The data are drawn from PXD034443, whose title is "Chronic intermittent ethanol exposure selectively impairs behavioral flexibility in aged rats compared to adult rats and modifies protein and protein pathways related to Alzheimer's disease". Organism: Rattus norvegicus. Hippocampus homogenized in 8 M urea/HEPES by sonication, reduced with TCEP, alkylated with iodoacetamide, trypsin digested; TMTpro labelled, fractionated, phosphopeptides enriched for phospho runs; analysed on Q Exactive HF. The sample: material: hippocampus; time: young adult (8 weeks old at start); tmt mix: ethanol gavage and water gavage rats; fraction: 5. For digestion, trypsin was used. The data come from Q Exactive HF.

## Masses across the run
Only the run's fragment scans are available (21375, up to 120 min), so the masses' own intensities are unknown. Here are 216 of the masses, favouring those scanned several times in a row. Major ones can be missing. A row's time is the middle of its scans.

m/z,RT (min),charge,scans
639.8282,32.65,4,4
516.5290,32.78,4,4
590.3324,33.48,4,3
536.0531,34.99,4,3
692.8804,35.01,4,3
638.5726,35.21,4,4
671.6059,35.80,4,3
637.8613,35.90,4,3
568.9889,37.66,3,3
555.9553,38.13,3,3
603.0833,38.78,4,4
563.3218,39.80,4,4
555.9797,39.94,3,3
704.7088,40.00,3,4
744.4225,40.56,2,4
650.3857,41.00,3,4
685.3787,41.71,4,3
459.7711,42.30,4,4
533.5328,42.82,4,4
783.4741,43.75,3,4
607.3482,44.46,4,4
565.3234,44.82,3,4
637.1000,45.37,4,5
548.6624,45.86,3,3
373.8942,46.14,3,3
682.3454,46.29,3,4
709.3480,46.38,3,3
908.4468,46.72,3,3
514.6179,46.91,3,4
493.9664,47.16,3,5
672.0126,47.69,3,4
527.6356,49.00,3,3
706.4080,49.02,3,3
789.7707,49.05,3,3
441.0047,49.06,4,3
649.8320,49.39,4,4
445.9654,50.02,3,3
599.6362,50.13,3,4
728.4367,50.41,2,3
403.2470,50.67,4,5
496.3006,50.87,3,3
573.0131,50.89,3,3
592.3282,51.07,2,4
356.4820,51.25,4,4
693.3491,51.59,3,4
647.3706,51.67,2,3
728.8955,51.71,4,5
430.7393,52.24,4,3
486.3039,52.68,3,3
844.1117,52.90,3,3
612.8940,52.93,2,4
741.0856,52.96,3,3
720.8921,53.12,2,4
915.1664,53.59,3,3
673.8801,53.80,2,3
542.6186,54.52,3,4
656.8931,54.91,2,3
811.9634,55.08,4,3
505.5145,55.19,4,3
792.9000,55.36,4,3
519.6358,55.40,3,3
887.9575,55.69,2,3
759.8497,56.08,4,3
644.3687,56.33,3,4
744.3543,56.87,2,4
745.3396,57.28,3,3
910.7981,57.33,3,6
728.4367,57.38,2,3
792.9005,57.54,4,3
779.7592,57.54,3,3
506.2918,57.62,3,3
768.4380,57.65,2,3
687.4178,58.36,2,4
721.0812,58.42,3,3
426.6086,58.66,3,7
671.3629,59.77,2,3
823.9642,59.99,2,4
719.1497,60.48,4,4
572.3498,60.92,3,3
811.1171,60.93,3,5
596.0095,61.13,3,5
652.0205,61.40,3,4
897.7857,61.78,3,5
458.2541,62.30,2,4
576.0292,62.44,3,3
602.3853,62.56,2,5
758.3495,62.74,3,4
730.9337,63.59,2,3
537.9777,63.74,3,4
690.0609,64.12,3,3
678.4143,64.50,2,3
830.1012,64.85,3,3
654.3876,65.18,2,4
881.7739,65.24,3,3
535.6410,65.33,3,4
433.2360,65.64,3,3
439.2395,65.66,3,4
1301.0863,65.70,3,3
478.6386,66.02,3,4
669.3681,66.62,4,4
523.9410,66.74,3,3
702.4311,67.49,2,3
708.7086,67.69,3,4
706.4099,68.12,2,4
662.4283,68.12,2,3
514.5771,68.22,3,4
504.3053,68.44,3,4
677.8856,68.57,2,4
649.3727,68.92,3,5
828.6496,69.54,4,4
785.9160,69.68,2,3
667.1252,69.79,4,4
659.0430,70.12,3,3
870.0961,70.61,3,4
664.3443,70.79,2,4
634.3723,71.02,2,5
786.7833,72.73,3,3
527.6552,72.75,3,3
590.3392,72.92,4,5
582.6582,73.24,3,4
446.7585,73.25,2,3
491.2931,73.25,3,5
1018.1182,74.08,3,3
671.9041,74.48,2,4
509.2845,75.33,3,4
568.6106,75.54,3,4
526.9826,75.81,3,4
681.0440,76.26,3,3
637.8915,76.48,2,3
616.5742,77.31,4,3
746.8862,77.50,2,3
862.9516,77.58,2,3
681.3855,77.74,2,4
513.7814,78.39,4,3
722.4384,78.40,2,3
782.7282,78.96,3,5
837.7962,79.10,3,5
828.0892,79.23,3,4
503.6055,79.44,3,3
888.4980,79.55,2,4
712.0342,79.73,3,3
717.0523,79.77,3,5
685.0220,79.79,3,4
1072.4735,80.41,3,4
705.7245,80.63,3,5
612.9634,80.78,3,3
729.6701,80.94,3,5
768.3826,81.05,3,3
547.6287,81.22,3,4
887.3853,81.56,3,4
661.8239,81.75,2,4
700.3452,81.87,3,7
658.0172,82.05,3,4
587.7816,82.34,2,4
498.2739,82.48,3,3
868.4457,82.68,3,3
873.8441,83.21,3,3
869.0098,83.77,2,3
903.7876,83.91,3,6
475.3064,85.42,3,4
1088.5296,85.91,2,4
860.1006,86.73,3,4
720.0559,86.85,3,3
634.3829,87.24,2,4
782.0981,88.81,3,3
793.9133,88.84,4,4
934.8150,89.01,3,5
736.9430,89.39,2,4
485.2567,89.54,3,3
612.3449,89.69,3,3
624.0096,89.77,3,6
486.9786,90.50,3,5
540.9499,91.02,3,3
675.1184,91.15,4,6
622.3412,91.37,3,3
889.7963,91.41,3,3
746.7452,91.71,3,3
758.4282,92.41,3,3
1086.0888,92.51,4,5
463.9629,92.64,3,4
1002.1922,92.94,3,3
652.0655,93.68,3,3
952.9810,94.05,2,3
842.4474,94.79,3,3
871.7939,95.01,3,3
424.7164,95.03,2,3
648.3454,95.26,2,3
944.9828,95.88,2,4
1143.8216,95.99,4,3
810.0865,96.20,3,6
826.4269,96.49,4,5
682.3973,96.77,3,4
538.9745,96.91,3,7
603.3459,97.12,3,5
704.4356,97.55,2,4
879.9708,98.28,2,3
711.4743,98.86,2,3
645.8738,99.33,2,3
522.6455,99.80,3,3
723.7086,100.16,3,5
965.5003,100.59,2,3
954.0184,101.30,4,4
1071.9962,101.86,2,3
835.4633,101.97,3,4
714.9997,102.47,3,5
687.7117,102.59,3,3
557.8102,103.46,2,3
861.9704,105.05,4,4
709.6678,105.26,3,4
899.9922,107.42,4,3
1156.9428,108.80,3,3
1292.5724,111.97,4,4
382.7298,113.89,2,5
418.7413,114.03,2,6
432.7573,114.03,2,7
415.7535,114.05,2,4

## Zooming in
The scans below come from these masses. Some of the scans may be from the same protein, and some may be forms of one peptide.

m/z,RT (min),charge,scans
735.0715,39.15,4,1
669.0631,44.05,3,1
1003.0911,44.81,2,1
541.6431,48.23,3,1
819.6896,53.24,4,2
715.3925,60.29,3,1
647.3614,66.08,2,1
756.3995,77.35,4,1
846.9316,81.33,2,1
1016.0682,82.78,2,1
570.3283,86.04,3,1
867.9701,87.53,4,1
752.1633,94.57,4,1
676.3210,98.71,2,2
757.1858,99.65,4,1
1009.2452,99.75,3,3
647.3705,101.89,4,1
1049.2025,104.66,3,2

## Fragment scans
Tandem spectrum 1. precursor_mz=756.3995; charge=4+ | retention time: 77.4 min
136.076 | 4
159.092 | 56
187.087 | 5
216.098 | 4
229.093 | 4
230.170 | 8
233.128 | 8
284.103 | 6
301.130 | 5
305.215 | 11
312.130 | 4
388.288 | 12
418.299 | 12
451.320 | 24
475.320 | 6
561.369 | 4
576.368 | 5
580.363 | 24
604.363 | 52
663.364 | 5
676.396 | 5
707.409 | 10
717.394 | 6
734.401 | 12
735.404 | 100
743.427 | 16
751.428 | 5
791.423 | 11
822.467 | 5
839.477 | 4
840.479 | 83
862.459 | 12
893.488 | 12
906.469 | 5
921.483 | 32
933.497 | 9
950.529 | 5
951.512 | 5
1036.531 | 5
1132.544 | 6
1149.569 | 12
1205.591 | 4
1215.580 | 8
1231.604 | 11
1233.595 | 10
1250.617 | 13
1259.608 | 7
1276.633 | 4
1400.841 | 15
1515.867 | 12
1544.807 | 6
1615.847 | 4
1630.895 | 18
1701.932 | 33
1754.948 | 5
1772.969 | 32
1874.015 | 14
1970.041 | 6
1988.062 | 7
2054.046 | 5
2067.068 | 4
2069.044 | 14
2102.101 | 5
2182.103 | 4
Annotated peaks:
m/z 451.320: y1+ +K[TMTpro]
m/z 580.363: y2+ +E
m/z 743.427: y3+ +Y
m/z 840.479: y4+ +P
m/z 1400.841: y6+ +K[TMTpro]Q
m/z 1515.867: y7+ +D
m/z 1630.895: y8+ +D
m/z 1701.932: y9+ +A
m/z 1772.969: y10+ +A
m/z 1874.015: y11+ +T
m/z 1988.062: y12+ +N
m/z 663.364: y12+++
m/z 2102.101: y13+ +N
m/z 418.299: b1+ +[TMTpro]-L
m/z 475.320: b2+ +G
m/z 604.363: b3+ +E
m/z 735.404: b4+ +M
m/z 921.483: b5+ +W
m/z 1149.569: b7+ +NN
m/z 1250.617: b8+ +T
m/z 822.467: y4-H2O+
m/z 950.529: y5-H2O+
m/z 951.512: y5-NH3+
m/z 1754.948: y10-H2O+
m/z 1970.041: y12-H2O+
m/z 717.394: b4-H2O+
m/z 1132.544: b7-NH3+
m/z 1233.595: b8-NH3+
m/z 576.368: a3+
m/z 707.409: a4+
m/z 893.488: a5+
m/z 216.098: NT internal
m/z 229.093: NN internal
m/z 301.130: WN internal
m/z 561.369: K[TMTpro]Q internal
m/z 676.396: DK[TMTpro]Q internal
m/z 734.401: ADDK[TMTpro] internal
m/z 791.423: DDK[TMTpro]Q internal
m/z 136.076: imm Y
m/z 159.092: imm W
m/z 305.215: whole tag
Leading candidate: [TMTpro]-LGEMWNNTAADDK[TMTpro]QPYEK[TMTpro] 99%
From: High mobility group protein B1 (Hmgb1, P63159)

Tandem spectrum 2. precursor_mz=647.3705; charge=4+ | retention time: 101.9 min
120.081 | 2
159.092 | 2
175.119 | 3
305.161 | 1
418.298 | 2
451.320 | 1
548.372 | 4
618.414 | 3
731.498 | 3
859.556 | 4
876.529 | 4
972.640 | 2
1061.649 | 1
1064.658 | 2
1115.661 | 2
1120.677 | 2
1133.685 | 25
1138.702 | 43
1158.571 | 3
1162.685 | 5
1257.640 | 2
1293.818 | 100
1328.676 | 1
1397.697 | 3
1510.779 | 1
Annotated peaks:
m/z 451.320: y1+ +K[TMTpro]
m/z 548.372: y2+ +P
m/z 1158.571: b7+
m/z 1257.640: b8+ +V
m/z 1328.676: b9+ +A
m/z 1397.697: b10-H2O+
m/z 1510.779: b11-H2O+
m/z 159.092: imm W
Leading candidate: [TMTpro]-THPMC[Carbamidomethyl]NLVASLPLWLPK[TMTpro] isolated at M+1 90%
From: Ubiquitin conjugation factor E4 (Ube4b, A0A8I6GAW9)

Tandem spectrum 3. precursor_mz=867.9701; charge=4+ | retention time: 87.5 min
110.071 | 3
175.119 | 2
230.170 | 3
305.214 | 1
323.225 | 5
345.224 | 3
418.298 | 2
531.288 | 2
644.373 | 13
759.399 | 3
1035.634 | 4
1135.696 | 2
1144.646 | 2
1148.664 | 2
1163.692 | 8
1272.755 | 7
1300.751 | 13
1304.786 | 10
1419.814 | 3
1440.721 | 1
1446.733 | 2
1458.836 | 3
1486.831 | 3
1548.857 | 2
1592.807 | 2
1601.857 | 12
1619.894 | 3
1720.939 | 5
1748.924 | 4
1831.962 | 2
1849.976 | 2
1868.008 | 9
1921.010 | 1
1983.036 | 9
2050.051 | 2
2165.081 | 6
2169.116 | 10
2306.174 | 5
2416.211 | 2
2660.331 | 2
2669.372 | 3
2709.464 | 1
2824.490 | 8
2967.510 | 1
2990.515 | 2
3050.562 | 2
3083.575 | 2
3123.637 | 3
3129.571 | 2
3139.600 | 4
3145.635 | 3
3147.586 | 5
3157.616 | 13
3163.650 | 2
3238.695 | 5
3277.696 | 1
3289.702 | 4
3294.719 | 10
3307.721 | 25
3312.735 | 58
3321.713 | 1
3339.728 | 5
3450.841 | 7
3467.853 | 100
Annotated peaks: none
Leading candidate: no reliable match

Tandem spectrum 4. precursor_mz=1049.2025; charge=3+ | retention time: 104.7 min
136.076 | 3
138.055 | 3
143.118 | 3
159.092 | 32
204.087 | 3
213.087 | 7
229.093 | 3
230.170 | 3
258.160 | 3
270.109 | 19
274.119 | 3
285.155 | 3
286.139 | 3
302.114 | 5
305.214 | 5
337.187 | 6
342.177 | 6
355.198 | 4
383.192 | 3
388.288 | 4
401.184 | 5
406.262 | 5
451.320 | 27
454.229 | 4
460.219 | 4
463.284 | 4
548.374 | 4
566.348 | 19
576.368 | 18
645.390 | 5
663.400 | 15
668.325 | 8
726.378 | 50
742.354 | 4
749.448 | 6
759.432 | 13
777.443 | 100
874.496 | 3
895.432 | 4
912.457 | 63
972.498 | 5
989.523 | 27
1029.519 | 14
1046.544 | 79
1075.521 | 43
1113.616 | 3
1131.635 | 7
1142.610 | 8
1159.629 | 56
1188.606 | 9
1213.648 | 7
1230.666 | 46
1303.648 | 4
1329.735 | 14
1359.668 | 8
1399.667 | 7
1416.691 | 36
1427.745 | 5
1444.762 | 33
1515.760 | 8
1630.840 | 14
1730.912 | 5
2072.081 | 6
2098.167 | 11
Annotated peaks:
m/z 451.320: y1+ +K[TMTpro]
m/z 566.348: y2+ +D
m/z 726.378: y3+ +C[Carbamidomethyl]
m/z 912.457: y4+ +W
m/z 1075.521: y5+ +Y
m/z 1188.606: y6+ +L
m/z 1359.668: y8+ +GN
m/z 1416.691: y9+ +G
m/z 1515.760: y10+ +V
m/z 406.262: b1+ +[TMTpro]-T
m/z 463.284: b2+ +G
m/z 576.368: b3+ +L
m/z 663.400: b4+ +S
m/z 777.443: b5+ +N
m/z 874.496: b6+ +P
m/z 989.523: b7+ +D
m/z 1046.544: b8+ +G
m/z 1159.629: b9+ +L
m/z 1230.666: b10+ +A
m/z 1329.735: b11+ +V
m/z 1444.762: b12+ +D
m/z 1630.840: b13+ +W
m/z 895.432: y4-NH3+
m/z 1399.667: y9-NH3+
m/z 645.390: b4-H2O+
m/z 759.432: b5-H2O+
m/z 972.498: b7-NH3+
m/z 1029.519: b8-NH3+
m/z 1142.610: b9-NH3+
m/z 1213.648: b10-NH3+
m/z 1427.745: b12-NH3+
m/z 548.374: a3+
m/z 749.448: a5+
m/z 1131.635: a9+
m/z 213.087: PD internal
m/z 229.093: GGN internal
m/z 270.109: PDG internal
m/z 274.119: DW-CO internal
m/z 285.155: GNL internal
m/z 286.139: DGL internal
m/z 302.114: DW internal
m/z 342.177: GGNL internal
m/z 383.192: PDGL internal
m/z 401.184: VDW internal
m/z 454.229: PDGLA internal
m/z 136.076: imm Y
m/z 159.092: imm W
m/z 305.214: whole tag
Leading candidate: [TMTpro]-TGLSNPDGLAVDWVGGNLYWC[Carbamidomethyl]DK[TMTpro] 99%
From: Prolow-density lipoprotein receptor-related protein 1 (Lrp1, G3V928)

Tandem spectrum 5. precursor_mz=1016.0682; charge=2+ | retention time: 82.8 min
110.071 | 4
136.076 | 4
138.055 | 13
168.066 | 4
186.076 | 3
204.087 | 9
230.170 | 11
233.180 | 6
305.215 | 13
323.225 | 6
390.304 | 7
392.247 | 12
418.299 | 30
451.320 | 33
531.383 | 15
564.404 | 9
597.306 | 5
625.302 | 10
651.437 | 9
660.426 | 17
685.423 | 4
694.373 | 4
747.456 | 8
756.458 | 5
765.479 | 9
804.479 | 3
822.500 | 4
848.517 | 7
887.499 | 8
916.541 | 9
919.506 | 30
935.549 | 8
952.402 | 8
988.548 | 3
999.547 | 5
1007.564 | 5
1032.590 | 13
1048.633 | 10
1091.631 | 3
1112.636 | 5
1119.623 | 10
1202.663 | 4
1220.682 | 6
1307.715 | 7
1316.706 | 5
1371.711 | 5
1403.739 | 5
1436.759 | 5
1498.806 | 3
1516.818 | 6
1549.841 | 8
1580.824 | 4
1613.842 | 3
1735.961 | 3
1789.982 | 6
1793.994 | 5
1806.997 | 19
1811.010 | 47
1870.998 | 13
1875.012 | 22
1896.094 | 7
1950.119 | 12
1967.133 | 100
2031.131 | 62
Annotated peaks:
m/z 451.320: y1+ +K[TMTpro]
m/z 564.404: y2+ +I
m/z 651.437: y3+ +S
m/z 765.479: y4+ +N
m/z 999.547: y6+ +SM[Oxidation]
m/z 1112.636: y7+ +L
m/z 1371.711: y10+ +SGD
m/z 1613.842: y12+ +LE
m/z 418.299: b1+ +[TMTpro]-L
m/z 531.383: b2+ +L
m/z 660.426: b3+ +E
m/z 747.456: b4+ +S
m/z 804.479: b5+ +G
m/z 919.506: b6+ +D
m/z 1032.590: b7+ +L
m/z 1119.623: b8+ +S
m/z 1580.824: b12+
m/z 848.517: y5-CH4SO+
m/z 935.549: y6-CH4SO+
m/z 1048.633: y7-CH4SO+
m/z 1220.682: y9-CH4SO+
m/z 1307.715: y10-CH4SO+
m/z 1436.759: y11-CH4SO+
m/z 1549.841: y12-CH4SO+
m/z 1202.663: b9-CH4SO+
m/z 1316.706: b10-CH4SO+
m/z 1403.739: b11-CH4SO+
m/z 1516.818: b12-CH4SO+
m/z 390.304: a1+
m/z 1091.631: a8+
m/z 1007.564: precursor-NH3++
m/z 2031.131: precursor+
m/z 305.215: whole tag
Leading candidate: [TMTpro]-LLESGDLSM[Oxidation]NSIK[TMTpro] 99%
From: AP-3 complex subunit delta-1 (Ap3d1, F7F0K5)

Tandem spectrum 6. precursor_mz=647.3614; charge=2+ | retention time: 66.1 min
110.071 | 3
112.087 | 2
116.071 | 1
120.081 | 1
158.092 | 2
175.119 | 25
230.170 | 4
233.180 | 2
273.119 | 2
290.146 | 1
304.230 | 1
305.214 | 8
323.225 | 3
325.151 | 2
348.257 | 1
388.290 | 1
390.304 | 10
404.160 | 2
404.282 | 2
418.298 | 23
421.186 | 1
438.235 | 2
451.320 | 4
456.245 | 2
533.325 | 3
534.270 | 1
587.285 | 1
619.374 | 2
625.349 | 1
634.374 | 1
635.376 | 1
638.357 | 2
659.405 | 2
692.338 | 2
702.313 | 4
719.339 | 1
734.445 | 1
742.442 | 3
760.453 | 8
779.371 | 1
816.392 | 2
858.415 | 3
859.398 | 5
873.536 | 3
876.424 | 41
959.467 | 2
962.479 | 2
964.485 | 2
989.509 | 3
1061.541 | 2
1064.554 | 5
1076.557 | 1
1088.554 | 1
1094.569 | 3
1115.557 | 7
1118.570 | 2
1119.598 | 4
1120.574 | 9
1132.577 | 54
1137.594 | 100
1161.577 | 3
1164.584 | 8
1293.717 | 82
Annotated peaks:
m/z 175.119: y1+ +R
m/z 290.146: y2+ +D
m/z 421.186: y3+ +M
m/z 534.270: y4+ +I
m/z 692.338: y6+ +GT
m/z 779.371: y7+ +S
m/z 876.424: y8+ +P
m/z 418.298: b1+ +[TMTpro]-L
m/z 659.405: b4+ +PSG
m/z 760.453: b5+ +T
m/z 873.536: b6+ +I
m/z 1119.598: b8+ +MD
m/z 158.092: y1-NH3+
m/z 273.119: y2-NH3+
m/z 404.160: y3-NH3+
m/z 858.415: y8-H2O+
m/z 859.398: y8-NH3+
m/z 742.442: b5-H2O+
m/z 390.304: a1+
m/z 638.357: precursor-H2O++
m/z 1293.717: precursor+
m/z 456.245: PSGTI internal
m/z 587.285: PSGTIM internal
m/z 112.087: imm R-NH3
m/z 305.214: whole tag
Leading candidate: [TMTpro]-LPSGTIMDR 99%
From: Ubiquitin conjugation factor E4 (Ube4b, A0A8I6GAW9)

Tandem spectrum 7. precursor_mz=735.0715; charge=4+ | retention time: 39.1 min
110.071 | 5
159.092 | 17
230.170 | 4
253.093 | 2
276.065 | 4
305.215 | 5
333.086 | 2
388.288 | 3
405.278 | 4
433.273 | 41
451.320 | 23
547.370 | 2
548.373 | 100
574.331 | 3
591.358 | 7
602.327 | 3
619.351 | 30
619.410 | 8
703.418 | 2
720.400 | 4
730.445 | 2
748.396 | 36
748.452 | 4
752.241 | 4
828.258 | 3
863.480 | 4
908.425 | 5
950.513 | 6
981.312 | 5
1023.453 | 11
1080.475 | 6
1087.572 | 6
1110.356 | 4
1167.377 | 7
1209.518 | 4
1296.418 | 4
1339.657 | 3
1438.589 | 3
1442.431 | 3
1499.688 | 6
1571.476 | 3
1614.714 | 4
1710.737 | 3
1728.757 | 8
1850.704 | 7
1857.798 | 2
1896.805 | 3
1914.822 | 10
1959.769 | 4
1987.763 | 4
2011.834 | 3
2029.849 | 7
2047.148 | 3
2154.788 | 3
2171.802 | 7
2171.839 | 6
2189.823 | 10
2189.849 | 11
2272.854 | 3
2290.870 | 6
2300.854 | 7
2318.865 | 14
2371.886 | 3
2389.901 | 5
Annotated peaks:
m/z 451.320: y1+ +K[TMTpro]
m/z 548.373: y2+ +P
m/z 619.410: y3+ +A
m/z 748.452: y4+ +E
m/z 863.480: y5+ +D
m/z 950.513: y6+ +S
m/z 1087.572: y7+ +H
m/z 1339.657: y9+ +HD
m/z 1499.688: y10+ +C[Carbamidomethyl]
m/z 1614.714: y11+ +D
m/z 1728.757: y12+ +N
m/z 1857.798: y13+ +E
m/z 1914.822: y14+ +G
m/z 2029.849: y15+ +D
m/z 433.273: b1+ +[TMTpro]-Q
m/z 619.351: b2+ +W
m/z 748.396: b3+ +E
m/z 908.425: b4+ +C[Carbamidomethyl]
m/z 1023.453: b5+ +D
m/z 1080.475: b6+ +G
m/z 1209.518: b7+ +E
m/z 1438.589: b9+ +ND
m/z 1850.704: b12+ +C[Carbamidomethyl]HD
m/z 1987.763: b13+ +H
m/z 2189.823: b15+ +SD
m/z 2318.865: b16+ +E
m/z 2389.901: b17+ +A
m/z 730.445: y4-H2O+
m/z 1710.737: y12-H2O+
m/z 1896.805: y14-H2O+
m/z 2011.834: y15-H2O+
m/z 602.327: b2-NH3+
m/z 2171.802: b15-H2O+
m/z 2300.854: b16-H2O+
m/z 2371.886: b17-H2O+
m/z 405.278: a1+
m/z 591.358: a2+
m/z 720.400: a3+
m/z 1959.769: a13+
m/z 2290.870: a16+
m/z 253.093: HD internal
m/z 276.065: C[Carbamidomethyl]D internal
m/z 333.086: C[Carbamidomethyl]DG internal
m/z 110.071: imm H
m/z 159.092: imm W
m/z 305.215: whole tag
Leading candidate: [TMTpro]-QWEC[Carbamidomethyl]DGENDC[Carbamidomethyl]HDHSDEAPK[TMTpro] 99%
From: Prolow-density lipoprotein receptor-related protein 1 (Lrp1, G3V928)

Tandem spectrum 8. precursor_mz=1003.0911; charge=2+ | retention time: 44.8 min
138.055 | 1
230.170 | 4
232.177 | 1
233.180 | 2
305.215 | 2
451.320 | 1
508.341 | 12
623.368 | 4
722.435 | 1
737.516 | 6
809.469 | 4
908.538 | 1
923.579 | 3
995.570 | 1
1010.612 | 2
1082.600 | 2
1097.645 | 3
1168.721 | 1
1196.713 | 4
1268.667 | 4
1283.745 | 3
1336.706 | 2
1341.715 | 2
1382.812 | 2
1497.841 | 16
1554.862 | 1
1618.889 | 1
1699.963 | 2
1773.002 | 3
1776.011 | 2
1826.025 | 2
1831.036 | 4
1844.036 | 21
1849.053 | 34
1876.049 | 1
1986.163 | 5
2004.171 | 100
Annotated peaks:
m/z 451.320: y1+ +K[TMTpro]
m/z 508.341: y2+ +G
m/z 623.368: y3+ +D
m/z 722.435: y4+ +V
m/z 809.469: y5+ +S
m/z 908.538: y6+ +V
m/z 995.570: y7+ +S
m/z 1082.600: y8+ +S
m/z 1268.667: y10+ +GE
m/z 737.516: b1+ +[TMTpro]-K[TMTpro]
m/z 923.579: b3+ +GE
m/z 1010.612: b4+ +S
m/z 1097.645: b5+ +S
m/z 1196.713: b6+ +V
m/z 1283.745: b7+ +S
m/z 1382.812: b8+ +V
m/z 1497.841: b9+ +D
m/z 1554.862: b10+ +G
m/z 1168.721: a6+
m/z 305.215: whole tag
Leading candidate: [TMTpro]-K[TMTpro]GESSVSVDGK[TMTpro] 99%
From: AP-3 complex subunit delta-1 (Ap3d1, F7F0K5)

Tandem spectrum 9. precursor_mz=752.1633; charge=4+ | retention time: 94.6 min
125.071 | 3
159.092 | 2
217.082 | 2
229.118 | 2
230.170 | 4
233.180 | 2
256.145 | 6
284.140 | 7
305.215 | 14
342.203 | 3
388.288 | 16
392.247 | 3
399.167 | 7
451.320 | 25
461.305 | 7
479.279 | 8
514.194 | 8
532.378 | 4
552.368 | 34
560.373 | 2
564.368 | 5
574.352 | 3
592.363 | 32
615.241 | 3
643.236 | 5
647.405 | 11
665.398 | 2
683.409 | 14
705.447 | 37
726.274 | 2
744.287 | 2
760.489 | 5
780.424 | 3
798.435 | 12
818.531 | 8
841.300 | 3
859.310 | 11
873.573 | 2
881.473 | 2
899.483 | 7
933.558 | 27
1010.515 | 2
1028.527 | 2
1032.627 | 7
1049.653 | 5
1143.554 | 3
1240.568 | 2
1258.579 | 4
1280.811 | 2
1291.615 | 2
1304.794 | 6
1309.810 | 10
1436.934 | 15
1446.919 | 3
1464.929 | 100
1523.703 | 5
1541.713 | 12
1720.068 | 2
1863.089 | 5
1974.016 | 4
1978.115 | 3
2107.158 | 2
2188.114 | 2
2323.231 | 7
Annotated peaks:
m/z 451.320: y1+ +K[TMTpro]
m/z 552.368: y2+ +T
m/z 683.409: y3+ +M
m/z 798.435: y4+ +D
m/z 899.483: y5+ +T
m/z 1028.527: y6+ +E
m/z 1143.554: y7+ +D
m/z 1258.579: y8+ +D
m/z 1541.713: y10+ +PW
m/z 1974.016: y11+ +K[TMTpro]
m/z 2188.114: y13+ +DV
m/z 392.247: b1+ +[TMTpro]-S
m/z 479.279: b2+ +S
m/z 592.363: b3+ +I
m/z 705.447: b4+ +L
m/z 818.531: b5+ +L
m/z 933.558: b6+ +D
m/z 1032.627: b7+ +V
m/z 1464.929: b8+ +K[TMTpro]
m/z 1863.089: b11+ +PWD
m/z 1978.115: b12+ +D
m/z 2107.158: b13+ +E
m/z 2323.231: b15+ +TD
m/z 665.398: y3-H2O+
m/z 780.424: y4-H2O+
m/z 881.473: y5-H2O+
m/z 1010.515: y6-H2O+
m/z 1240.568: y8-H2O+
m/z 1523.703: y10-H2O+
m/z 574.352: b3-H2O+
m/z 1446.919: b8-H2O+
m/z 564.368: a3+
m/z 1436.934: a8+
m/z 217.082: TD internal
m/z 229.118: LD internal
m/z 256.145: PW-CO internal
m/z 284.140: PW internal
m/z 342.203: LLD internal
m/z 399.167: PWD internal
m/z 514.194: PWDD internal
m/z 532.378: VK[TMTpro] internal
m/z 643.236: PWDDE internal
m/z 647.405: DVK[TMTpro] internal
m/z 744.287: PWDDET internal
m/z 760.489: LDVK[TMTpro] internal
m/z 159.092: imm W
m/z 305.215: whole tag
Leading candidate: [TMTpro]-SSILLDVK[TMTpro]PWDDETDMTK[TMTpro] 99%
From: Elongation factor 1-beta (Eef1b2, A6IPG1)

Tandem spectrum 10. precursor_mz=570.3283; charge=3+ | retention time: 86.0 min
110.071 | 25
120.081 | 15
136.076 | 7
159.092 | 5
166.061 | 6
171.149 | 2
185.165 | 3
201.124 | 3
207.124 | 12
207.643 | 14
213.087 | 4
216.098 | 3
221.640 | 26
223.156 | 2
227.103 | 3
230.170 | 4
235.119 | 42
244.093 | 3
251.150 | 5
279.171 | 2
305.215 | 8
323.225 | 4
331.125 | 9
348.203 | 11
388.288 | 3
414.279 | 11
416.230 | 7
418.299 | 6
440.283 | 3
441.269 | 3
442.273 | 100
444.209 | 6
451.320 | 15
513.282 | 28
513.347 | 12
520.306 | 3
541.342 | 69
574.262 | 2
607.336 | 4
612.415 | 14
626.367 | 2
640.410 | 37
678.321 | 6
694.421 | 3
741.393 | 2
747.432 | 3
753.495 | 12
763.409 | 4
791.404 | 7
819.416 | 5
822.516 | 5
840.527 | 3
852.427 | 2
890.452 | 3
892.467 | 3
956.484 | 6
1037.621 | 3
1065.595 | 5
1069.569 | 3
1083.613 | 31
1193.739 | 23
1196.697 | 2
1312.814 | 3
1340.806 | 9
Annotated peaks:
m/z 279.171: y2+ +IF
m/z 416.230: y3+ +H
m/z 513.282: y4+ +P
m/z 626.367: y5+ +I
m/z 741.393: y6+ +D
m/z 956.484: y8+ +SQ
m/z 1069.569: y9+ +L
m/z 442.273: b1+ +[TMTpro]-H
m/z 221.640: b1++
m/z 541.342: b2+ +V
m/z 640.410: b3+ +V
m/z 753.495: b4+ +L
m/z 840.527: b5+ +S
m/z 1083.613: b7+ +QD
m/z 1196.697: b8+ +I
m/z 852.427: y7-NH3+
m/z 822.516: b5-H2O+
m/z 1065.595: b7-H2O+
m/z 414.279: a1+
m/z 513.347: a2+
m/z 612.415: a3+
m/z 201.124: LS internal
m/z 207.124: PH-CO internal
m/z 216.098: SQ internal
m/z 223.156: HI-CO internal
m/z 235.119: PH internal
m/z 244.093: QD internal
m/z 251.150: HI internal
m/z 331.125: SQD internal
m/z 348.203: IPH internal
m/z 444.209: LSQD internal
m/z 110.071: imm H
m/z 120.081: imm F
m/z 305.215: whole tag
Leading candidate: [TMTpro]-HVVLSQDIPHIF 99%
From: Prolow-density lipoprotein receptor-related protein 1 (Lrp1, G3V928)

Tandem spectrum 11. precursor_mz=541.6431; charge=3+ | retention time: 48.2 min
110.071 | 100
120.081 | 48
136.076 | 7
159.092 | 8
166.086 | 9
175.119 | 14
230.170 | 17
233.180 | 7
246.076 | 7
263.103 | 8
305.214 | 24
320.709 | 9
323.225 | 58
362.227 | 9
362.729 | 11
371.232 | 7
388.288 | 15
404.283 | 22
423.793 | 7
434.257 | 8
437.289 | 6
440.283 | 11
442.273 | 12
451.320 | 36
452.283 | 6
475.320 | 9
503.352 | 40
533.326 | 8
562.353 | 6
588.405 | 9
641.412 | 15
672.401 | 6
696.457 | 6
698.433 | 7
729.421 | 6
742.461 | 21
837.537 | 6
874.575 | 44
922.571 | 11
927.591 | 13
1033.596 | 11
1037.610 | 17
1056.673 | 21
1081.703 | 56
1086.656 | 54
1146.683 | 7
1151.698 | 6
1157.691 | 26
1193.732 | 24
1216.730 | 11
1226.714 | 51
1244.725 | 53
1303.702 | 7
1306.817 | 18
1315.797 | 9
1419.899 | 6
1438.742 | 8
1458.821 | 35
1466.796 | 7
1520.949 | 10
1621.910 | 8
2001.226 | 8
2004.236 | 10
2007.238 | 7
Annotated peaks:
m/z 166.086: y1+ +F
m/z 874.575: b2+ +[TMTpro]-K[TMTpro]H
m/z 1086.656: b4+ +PD
m/z 1157.691: b5+ +A
m/z 1244.725: b6+ +S
m/z 672.401: b7++ +V
m/z 729.421: b8++ +N
m/z 263.103: y2-NH3+
m/z 1226.714: b6-H2O+
m/z 1216.730: a6+
m/z 110.071: imm H
m/z 120.081: imm F
m/z 305.214: whole tag
Leading candidate: [TMTpro]-K[TMTpro]HPDASVNF 95%
From: High mobility group protein B1 (Hmgb1, P63159)

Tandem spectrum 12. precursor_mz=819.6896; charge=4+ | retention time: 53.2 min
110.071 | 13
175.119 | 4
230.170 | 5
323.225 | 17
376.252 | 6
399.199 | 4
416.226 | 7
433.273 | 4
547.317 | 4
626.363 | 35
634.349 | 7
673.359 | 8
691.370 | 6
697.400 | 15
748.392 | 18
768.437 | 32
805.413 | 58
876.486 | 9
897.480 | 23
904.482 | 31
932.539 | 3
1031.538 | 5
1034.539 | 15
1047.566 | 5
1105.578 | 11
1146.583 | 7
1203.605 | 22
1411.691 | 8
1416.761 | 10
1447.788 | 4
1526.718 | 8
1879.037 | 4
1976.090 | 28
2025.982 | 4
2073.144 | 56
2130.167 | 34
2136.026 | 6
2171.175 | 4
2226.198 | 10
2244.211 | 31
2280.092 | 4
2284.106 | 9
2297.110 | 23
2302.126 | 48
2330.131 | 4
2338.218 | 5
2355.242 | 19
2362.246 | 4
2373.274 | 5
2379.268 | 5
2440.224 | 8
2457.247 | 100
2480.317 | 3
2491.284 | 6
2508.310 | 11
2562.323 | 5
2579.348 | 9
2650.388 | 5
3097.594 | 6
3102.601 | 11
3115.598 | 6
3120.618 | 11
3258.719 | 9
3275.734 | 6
Annotated peaks: none
Leading candidate: unidentified

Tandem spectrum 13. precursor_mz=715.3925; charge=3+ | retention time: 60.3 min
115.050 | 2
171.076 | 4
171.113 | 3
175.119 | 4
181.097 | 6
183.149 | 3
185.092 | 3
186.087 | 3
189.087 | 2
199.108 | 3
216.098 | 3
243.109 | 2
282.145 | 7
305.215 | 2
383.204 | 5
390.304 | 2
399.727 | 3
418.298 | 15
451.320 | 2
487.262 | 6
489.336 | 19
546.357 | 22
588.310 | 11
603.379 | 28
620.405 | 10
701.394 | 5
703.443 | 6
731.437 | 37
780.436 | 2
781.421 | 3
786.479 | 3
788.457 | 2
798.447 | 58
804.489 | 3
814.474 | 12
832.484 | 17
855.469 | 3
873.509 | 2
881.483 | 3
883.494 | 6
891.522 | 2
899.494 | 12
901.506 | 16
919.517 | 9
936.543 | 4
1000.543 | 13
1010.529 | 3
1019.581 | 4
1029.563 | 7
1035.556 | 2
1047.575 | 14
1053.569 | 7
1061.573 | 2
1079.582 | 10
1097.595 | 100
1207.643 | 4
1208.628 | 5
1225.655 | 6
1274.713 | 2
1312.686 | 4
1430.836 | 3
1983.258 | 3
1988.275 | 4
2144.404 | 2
Annotated peaks:
m/z 175.119: y1+ +R
m/z 487.262: y4+ +SPQ
m/z 588.310: y5+ +T
m/z 701.394: y6+ +L
m/z 798.447: y7+ +P
m/z 399.727: y7++
m/z 899.494: y8+ +T
m/z 1000.543: y9+ +T
m/z 1097.595: y10+ +P
m/z 1225.655: y11+ +Q
m/z 1312.686: y12+ +S
m/z 418.298: b1+ +[TMTpro]-L
m/z 489.336: b2+ +A
m/z 546.357: b3+ +G
m/z 603.379: b4+ +G
m/z 731.437: b5+ +Q
m/z 832.484: b6+ +T
m/z 919.517: b7+ +S
m/z 1047.575: b8+ +Q
m/z 383.204: y3-NH3+
m/z 780.436: y7-H2O+
m/z 781.421: y7-NH3+
m/z 881.483: y8-H2O+
m/z 1079.582: y10-H2O+
m/z 1207.643: y11-H2O+
m/z 1208.628: y11-NH3+
m/z 814.474: b6-H2O+
m/z 901.506: b7-H2O+
m/z 1029.563: b8-H2O+
m/z 390.304: a1+
m/z 703.443: a5+
m/z 804.489: a6+
m/z 891.522: a7+
m/z 1019.581: a8+
m/z 115.050: GG internal
m/z 171.076: TS-H2O internal
m/z 171.113: PT-CO internal
m/z 181.097: PT-H2O internal
m/z 185.092: SP internal
m/z 186.087: GQ internal
m/z 189.087: TS internal
m/z 199.108: PT internal
m/z 216.098: SQ internal
m/z 243.109: GGQ internal
m/z 305.215: whole tag
Leading candidate: [TMTpro]-LAGGQTSQPTTPLTSPQR 99%
From: Ubiquitin conjugation factor E4 (Ube4b, A0A8I6GAW9)

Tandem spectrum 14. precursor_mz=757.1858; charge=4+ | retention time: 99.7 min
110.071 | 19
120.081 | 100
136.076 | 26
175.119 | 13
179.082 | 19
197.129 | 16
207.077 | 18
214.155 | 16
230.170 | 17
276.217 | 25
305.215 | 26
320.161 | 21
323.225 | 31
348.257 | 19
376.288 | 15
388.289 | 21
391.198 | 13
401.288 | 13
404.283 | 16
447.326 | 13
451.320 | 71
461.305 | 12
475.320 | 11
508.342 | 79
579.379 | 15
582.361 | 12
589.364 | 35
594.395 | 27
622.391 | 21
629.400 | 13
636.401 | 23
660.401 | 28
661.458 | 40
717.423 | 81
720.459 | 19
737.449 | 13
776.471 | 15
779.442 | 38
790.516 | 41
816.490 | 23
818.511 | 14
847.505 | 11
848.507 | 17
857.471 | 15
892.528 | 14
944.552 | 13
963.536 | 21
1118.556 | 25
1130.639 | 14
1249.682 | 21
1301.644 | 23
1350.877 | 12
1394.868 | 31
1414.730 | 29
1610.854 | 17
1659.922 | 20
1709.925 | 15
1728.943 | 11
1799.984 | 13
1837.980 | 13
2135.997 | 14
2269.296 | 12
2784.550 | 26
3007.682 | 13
Annotated peaks:
m/z 451.320: y1+ +K[TMTpro]
m/z 661.458: y3+ +PL
m/z 1301.644: b9+
m/z 1414.730: b10+ +I
m/z 1610.854: b12+ +PV
m/z 1709.925: b13+ +V
m/z 1837.980: b14+ +Q
m/z 110.071: imm H
m/z 136.076: imm Y
m/z 305.215: whole tag
Leading candidate: [TMTpro]-YQDAPGVEHIPVVQIDLSVPLK[TMTpro] 90%
From: AP-3 complex subunit delta-1 (Ap3d1, F7F0K5)

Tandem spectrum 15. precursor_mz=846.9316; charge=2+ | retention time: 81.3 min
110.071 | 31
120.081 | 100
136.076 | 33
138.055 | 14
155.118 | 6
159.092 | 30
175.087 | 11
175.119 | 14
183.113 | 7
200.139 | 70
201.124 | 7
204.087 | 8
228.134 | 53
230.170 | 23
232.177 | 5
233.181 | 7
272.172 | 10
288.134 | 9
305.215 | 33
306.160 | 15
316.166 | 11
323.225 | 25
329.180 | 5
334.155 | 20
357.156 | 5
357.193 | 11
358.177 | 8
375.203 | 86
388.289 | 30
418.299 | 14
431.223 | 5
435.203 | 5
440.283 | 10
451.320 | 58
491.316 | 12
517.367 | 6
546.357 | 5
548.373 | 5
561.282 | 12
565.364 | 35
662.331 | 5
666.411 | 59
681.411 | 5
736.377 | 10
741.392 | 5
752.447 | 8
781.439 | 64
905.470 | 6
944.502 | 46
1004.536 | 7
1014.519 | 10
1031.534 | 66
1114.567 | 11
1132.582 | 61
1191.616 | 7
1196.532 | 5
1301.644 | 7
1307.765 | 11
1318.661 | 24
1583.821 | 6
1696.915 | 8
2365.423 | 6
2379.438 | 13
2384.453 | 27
Annotated peaks:
m/z 451.320: y1+ +K[TMTpro]
m/z 565.364: y2+ +N
m/z 666.411: y3+ +T
m/z 781.439: y4+ +D
m/z 944.502: y5+ +Y
m/z 1031.534: y6+ +S
m/z 1132.582: y7+ +T
m/z 1318.661: y8+ +W
m/z 228.134: b2+ +NL
m/z 375.203: b3+ +F
m/z 561.282: b4+ +W
m/z 662.331: b5+ +T
m/z 1114.567: y7-H2O+
m/z 1301.644: y8-NH3+
m/z 357.193: b3-H2O+
m/z 358.177: b3-NH3+
m/z 200.139: a2+
m/z 288.134: WT internal
m/z 306.160: FW-CO internal
m/z 334.155: FW internal
m/z 435.203: FWT internal
m/z 120.081: imm F
m/z 136.076: imm Y
m/z 159.092: imm W
m/z 305.215: whole tag
Leading candidate: NLFWTSYDTNK[TMTpro] 99%
From: Prolow-density lipoprotein receptor-related protein 1 (Lrp1, G3V928)

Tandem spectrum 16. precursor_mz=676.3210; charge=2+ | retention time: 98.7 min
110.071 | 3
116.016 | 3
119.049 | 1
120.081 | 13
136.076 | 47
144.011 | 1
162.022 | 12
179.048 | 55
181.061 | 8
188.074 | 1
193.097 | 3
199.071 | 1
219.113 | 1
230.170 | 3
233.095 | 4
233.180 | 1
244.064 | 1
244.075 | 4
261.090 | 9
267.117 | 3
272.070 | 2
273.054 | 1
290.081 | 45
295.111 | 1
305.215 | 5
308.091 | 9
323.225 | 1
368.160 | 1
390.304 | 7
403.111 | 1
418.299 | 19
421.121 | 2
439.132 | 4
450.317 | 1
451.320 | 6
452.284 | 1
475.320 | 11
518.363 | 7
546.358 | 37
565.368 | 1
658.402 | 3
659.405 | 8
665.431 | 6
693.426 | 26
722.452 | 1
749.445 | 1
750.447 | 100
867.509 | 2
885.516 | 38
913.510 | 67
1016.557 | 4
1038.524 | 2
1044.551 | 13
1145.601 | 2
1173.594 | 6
Annotated peaks:
m/z 179.048: y1+ +C[Carbamidomethyl]
m/z 308.091: y2+ +E
m/z 439.132: y3+ +M
m/z 418.299: b1+ +[TMTpro]-I
m/z 475.320: b2+ +G
m/z 546.358: b3+ +A
m/z 693.426: b4+ +F
m/z 750.447: b5+ +G
m/z 913.510: b6+ +Y
m/z 1044.551: b7+ +M
m/z 1173.594: b8+ +E
m/z 290.081: y2-H2O+
m/z 421.121: y3-H2O+
m/z 390.304: a1+
m/z 518.363: a3+
m/z 665.431: a4+
m/z 722.452: a5+
m/z 885.516: a6+
m/z 1016.557: a7+
m/z 1145.601: a8+
m/z 219.113: AF internal
m/z 233.095: ME-CO internal
m/z 261.090: ME internal
m/z 267.117: YM-CO internal
m/z 295.111: YM internal
m/z 368.160: FGY internal
m/z 120.081: imm F
m/z 136.076: imm Y
m/z 305.215: whole tag
Leading candidate: [TMTpro]-IGAFGYMEC[Carbamidomethyl] 99%
From: Transforming protein RhoA (Rhoa, P61589)

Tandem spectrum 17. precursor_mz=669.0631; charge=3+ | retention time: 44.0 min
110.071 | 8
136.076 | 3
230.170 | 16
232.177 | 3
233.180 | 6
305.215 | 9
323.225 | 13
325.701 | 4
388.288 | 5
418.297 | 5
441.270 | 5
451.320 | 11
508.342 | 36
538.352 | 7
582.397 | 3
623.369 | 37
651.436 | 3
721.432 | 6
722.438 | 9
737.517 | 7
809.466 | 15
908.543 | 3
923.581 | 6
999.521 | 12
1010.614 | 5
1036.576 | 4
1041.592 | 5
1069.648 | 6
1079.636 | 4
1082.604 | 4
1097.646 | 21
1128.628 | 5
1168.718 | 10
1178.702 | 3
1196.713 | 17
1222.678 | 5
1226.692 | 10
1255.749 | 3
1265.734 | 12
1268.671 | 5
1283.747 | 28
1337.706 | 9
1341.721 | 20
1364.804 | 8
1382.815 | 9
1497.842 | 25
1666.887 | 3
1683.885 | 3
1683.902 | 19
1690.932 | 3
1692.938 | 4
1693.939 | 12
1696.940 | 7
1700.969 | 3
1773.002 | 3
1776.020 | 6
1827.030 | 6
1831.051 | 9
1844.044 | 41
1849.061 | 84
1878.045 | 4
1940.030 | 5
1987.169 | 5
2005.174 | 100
The same neutral mass as scan 8, in a different charge state. The peaks in common include that scan's y1+, y2+, y3+, y4+, y5+, y6+, y8+ and y10+.
Annotated peaks:
m/z 451.320: y1+ +K[TMTpro]
m/z 508.342: y2+ +G
m/z 623.369: y3+ +D
m/z 722.438: y4+ +V
m/z 809.466: y5+ +S
m/z 908.543: y6+ +V
m/z 1082.604: y8+ +SS
m/z 1268.671: y10+ +GE
m/z 737.517: b1+ +[TMTpro]-K[TMTpro]
m/z 923.581: b3+ +GE
m/z 1010.614: b4+ +S
m/z 1097.646: b5+ +S
m/z 1196.713: b6+ +V
m/z 1283.747: b7+ +S
m/z 1382.815: b8+ +V
m/z 1497.842: b9+ +D
m/z 1079.636: b5-H2O+
m/z 1178.702: b6-H2O+
m/z 1265.734: b7-H2O+
m/z 1364.804: b8-H2O+
m/z 1069.648: a5+
m/z 1168.718: a6+
m/z 1255.749: a7+
m/z 2005.174: precursor+
m/z 305.215: whole tag
Leading candidate: [TMTpro]-K[TMTpro]GESSVSVDGK[TMTpro] 99%
From: AP-3 complex subunit delta-1 (Ap3d1, F7F0K5)

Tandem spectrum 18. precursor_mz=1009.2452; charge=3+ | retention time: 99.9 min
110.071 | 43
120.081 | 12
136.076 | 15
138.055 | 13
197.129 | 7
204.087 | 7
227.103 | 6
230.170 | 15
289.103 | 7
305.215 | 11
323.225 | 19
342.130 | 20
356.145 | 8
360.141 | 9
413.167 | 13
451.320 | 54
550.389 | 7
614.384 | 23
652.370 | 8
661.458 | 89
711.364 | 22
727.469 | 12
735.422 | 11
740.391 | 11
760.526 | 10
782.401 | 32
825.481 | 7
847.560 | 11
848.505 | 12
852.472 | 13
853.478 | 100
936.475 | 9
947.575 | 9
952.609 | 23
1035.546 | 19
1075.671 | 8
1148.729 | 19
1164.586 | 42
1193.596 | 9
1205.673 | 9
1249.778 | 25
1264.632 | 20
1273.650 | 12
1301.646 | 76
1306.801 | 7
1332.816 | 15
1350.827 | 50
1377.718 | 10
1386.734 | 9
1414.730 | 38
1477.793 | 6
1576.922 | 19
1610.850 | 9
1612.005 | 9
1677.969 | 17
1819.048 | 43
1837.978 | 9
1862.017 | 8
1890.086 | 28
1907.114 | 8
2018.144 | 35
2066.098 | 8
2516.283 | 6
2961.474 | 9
Same neutral mass as scan 14, at another charge and at about the same time. Shared peaks include that scan's b9+, b10+, b12+, b14+, y1+ and y3+.
Annotated peaks:
m/z 451.320: y1+ +K[TMTpro]
m/z 661.458: y3+ +PL
m/z 760.526: y4+ +V
m/z 847.560: y5+ +S
m/z 1075.671: y7+ +DL
m/z 1612.005: y12+
m/z 711.364: b3+ +[TMTpro]-YQD
m/z 782.401: b4+ +A
m/z 936.475: b6+ +PG
m/z 1035.546: b7+ +V
m/z 1164.586: b8+ +E
m/z 1301.646: b9+ +H
m/z 1414.730: b10+ +I
m/z 1610.850: b12+ +PV
m/z 1837.978: b14+ +VQ
m/z 2066.098: b16+ +ID
m/z 1273.650: a9+
m/z 1386.734: a10+
m/z 197.129: PV internal
m/z 652.370: PVVQID internal
m/z 110.071: imm H
m/z 136.076: imm Y
m/z 305.215: whole tag
Leading candidate: [TMTpro]-YQDAPGVEHIPVVQIDLSVPLK[TMTpro] 99%
From: AP-3 complex subunit delta-1 (Ap3d1, F7F0K5)

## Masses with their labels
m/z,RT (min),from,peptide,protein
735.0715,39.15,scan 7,[TMTpro]-QWEC[Carbamidomethyl]DGENDC[Carbamidomethyl]HDHSDEAPK[TMTpro],Lrp1
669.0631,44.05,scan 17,[TMTpro]-K[TMTpro]GESSVSVDGK[TMTpro],Ap3d1
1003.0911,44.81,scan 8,[TMTpro]-K[TMTpro]GESSVSVDGK[TMTpro],Ap3d1
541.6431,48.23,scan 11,[TMTpro]-K[TMTpro]HPDASVNF,Hmgb1
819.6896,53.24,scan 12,unknown,-
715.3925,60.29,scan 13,[TMTpro]-LAGGQTSQPTTPLTSPQR,Ube4b
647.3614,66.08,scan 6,[TMTpro]-LPSGTIMDR,Ube4b
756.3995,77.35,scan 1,[TMTpro]-LGEMWNNTAADDK[TMTpro]QPYEK[TMTpro],Hmgb1
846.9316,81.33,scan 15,NLFWTSYDTNK[TMTpro],Lrp1
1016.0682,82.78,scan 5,[TMTpro]-LLESGDLSM[Oxidation]NSIK[TMTpro],Ap3d1
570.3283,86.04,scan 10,[TMTpro]-HVVLSQDIPHIF,Lrp1
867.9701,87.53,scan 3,unknown,-
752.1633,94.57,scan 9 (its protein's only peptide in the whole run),[TMTpro]-SSILLDVK[TMTpro]PWDDETDMTK[TMTpro],Eef1b2 (rests on one peptide)
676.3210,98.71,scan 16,[TMTpro]-IGAFGYMEC[Carbamidomethyl],Rhoa
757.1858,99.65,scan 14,[TMTpro]-YQDAPGVEHIPVVQIDLSVPLK[TMTpro],Ap3d1
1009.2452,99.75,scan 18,[TMTpro]-YQDAPGVEHIPVVQIDLSVPLK[TMTpro],Ap3d1
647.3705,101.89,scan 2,[TMTpro]-THPMC[Carbamidomethyl]NLVASLPLWLPK[TMTpro] isolated at M+1,Ube4b
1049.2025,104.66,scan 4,[TMTpro]-TGLSNPDGLAVDWVGGNLYWC[Carbamidomethyl]DK[TMTpro],Lrp1

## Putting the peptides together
- Scans 1 and 11: 2 peptides of High mobility group protein B1 (Hmgb1, P63159). These scans cover residues 30-38 and 129-146 of its 215 residues.
- Scans 2, 6 and 13: 3 peptides of Ubiquitin conjugation factor E4 (Ube4b, A0A8I6GAW9). These scans cover residues 17-34, 645-661 and 1333-1341 of its 1388 residues.
- Scans 4, 7, 10 and 15: 4 peptides of Prolow-density lipoprotein receptor-related protein 1 (Lrp1, G3V928). These scans cover residues 1672-1682, 2876-2894, 3100-3122 and 3225-3236 of its 4545 residues.
- Scans 5, 8, 14, 17 and 18: 3 peptides of AP-3 complex subunit delta-1 (Ap3d1, F7F0K5). These scans cover residues 693-714, 1112-1124 and 1173-1183 of its 1204 residues.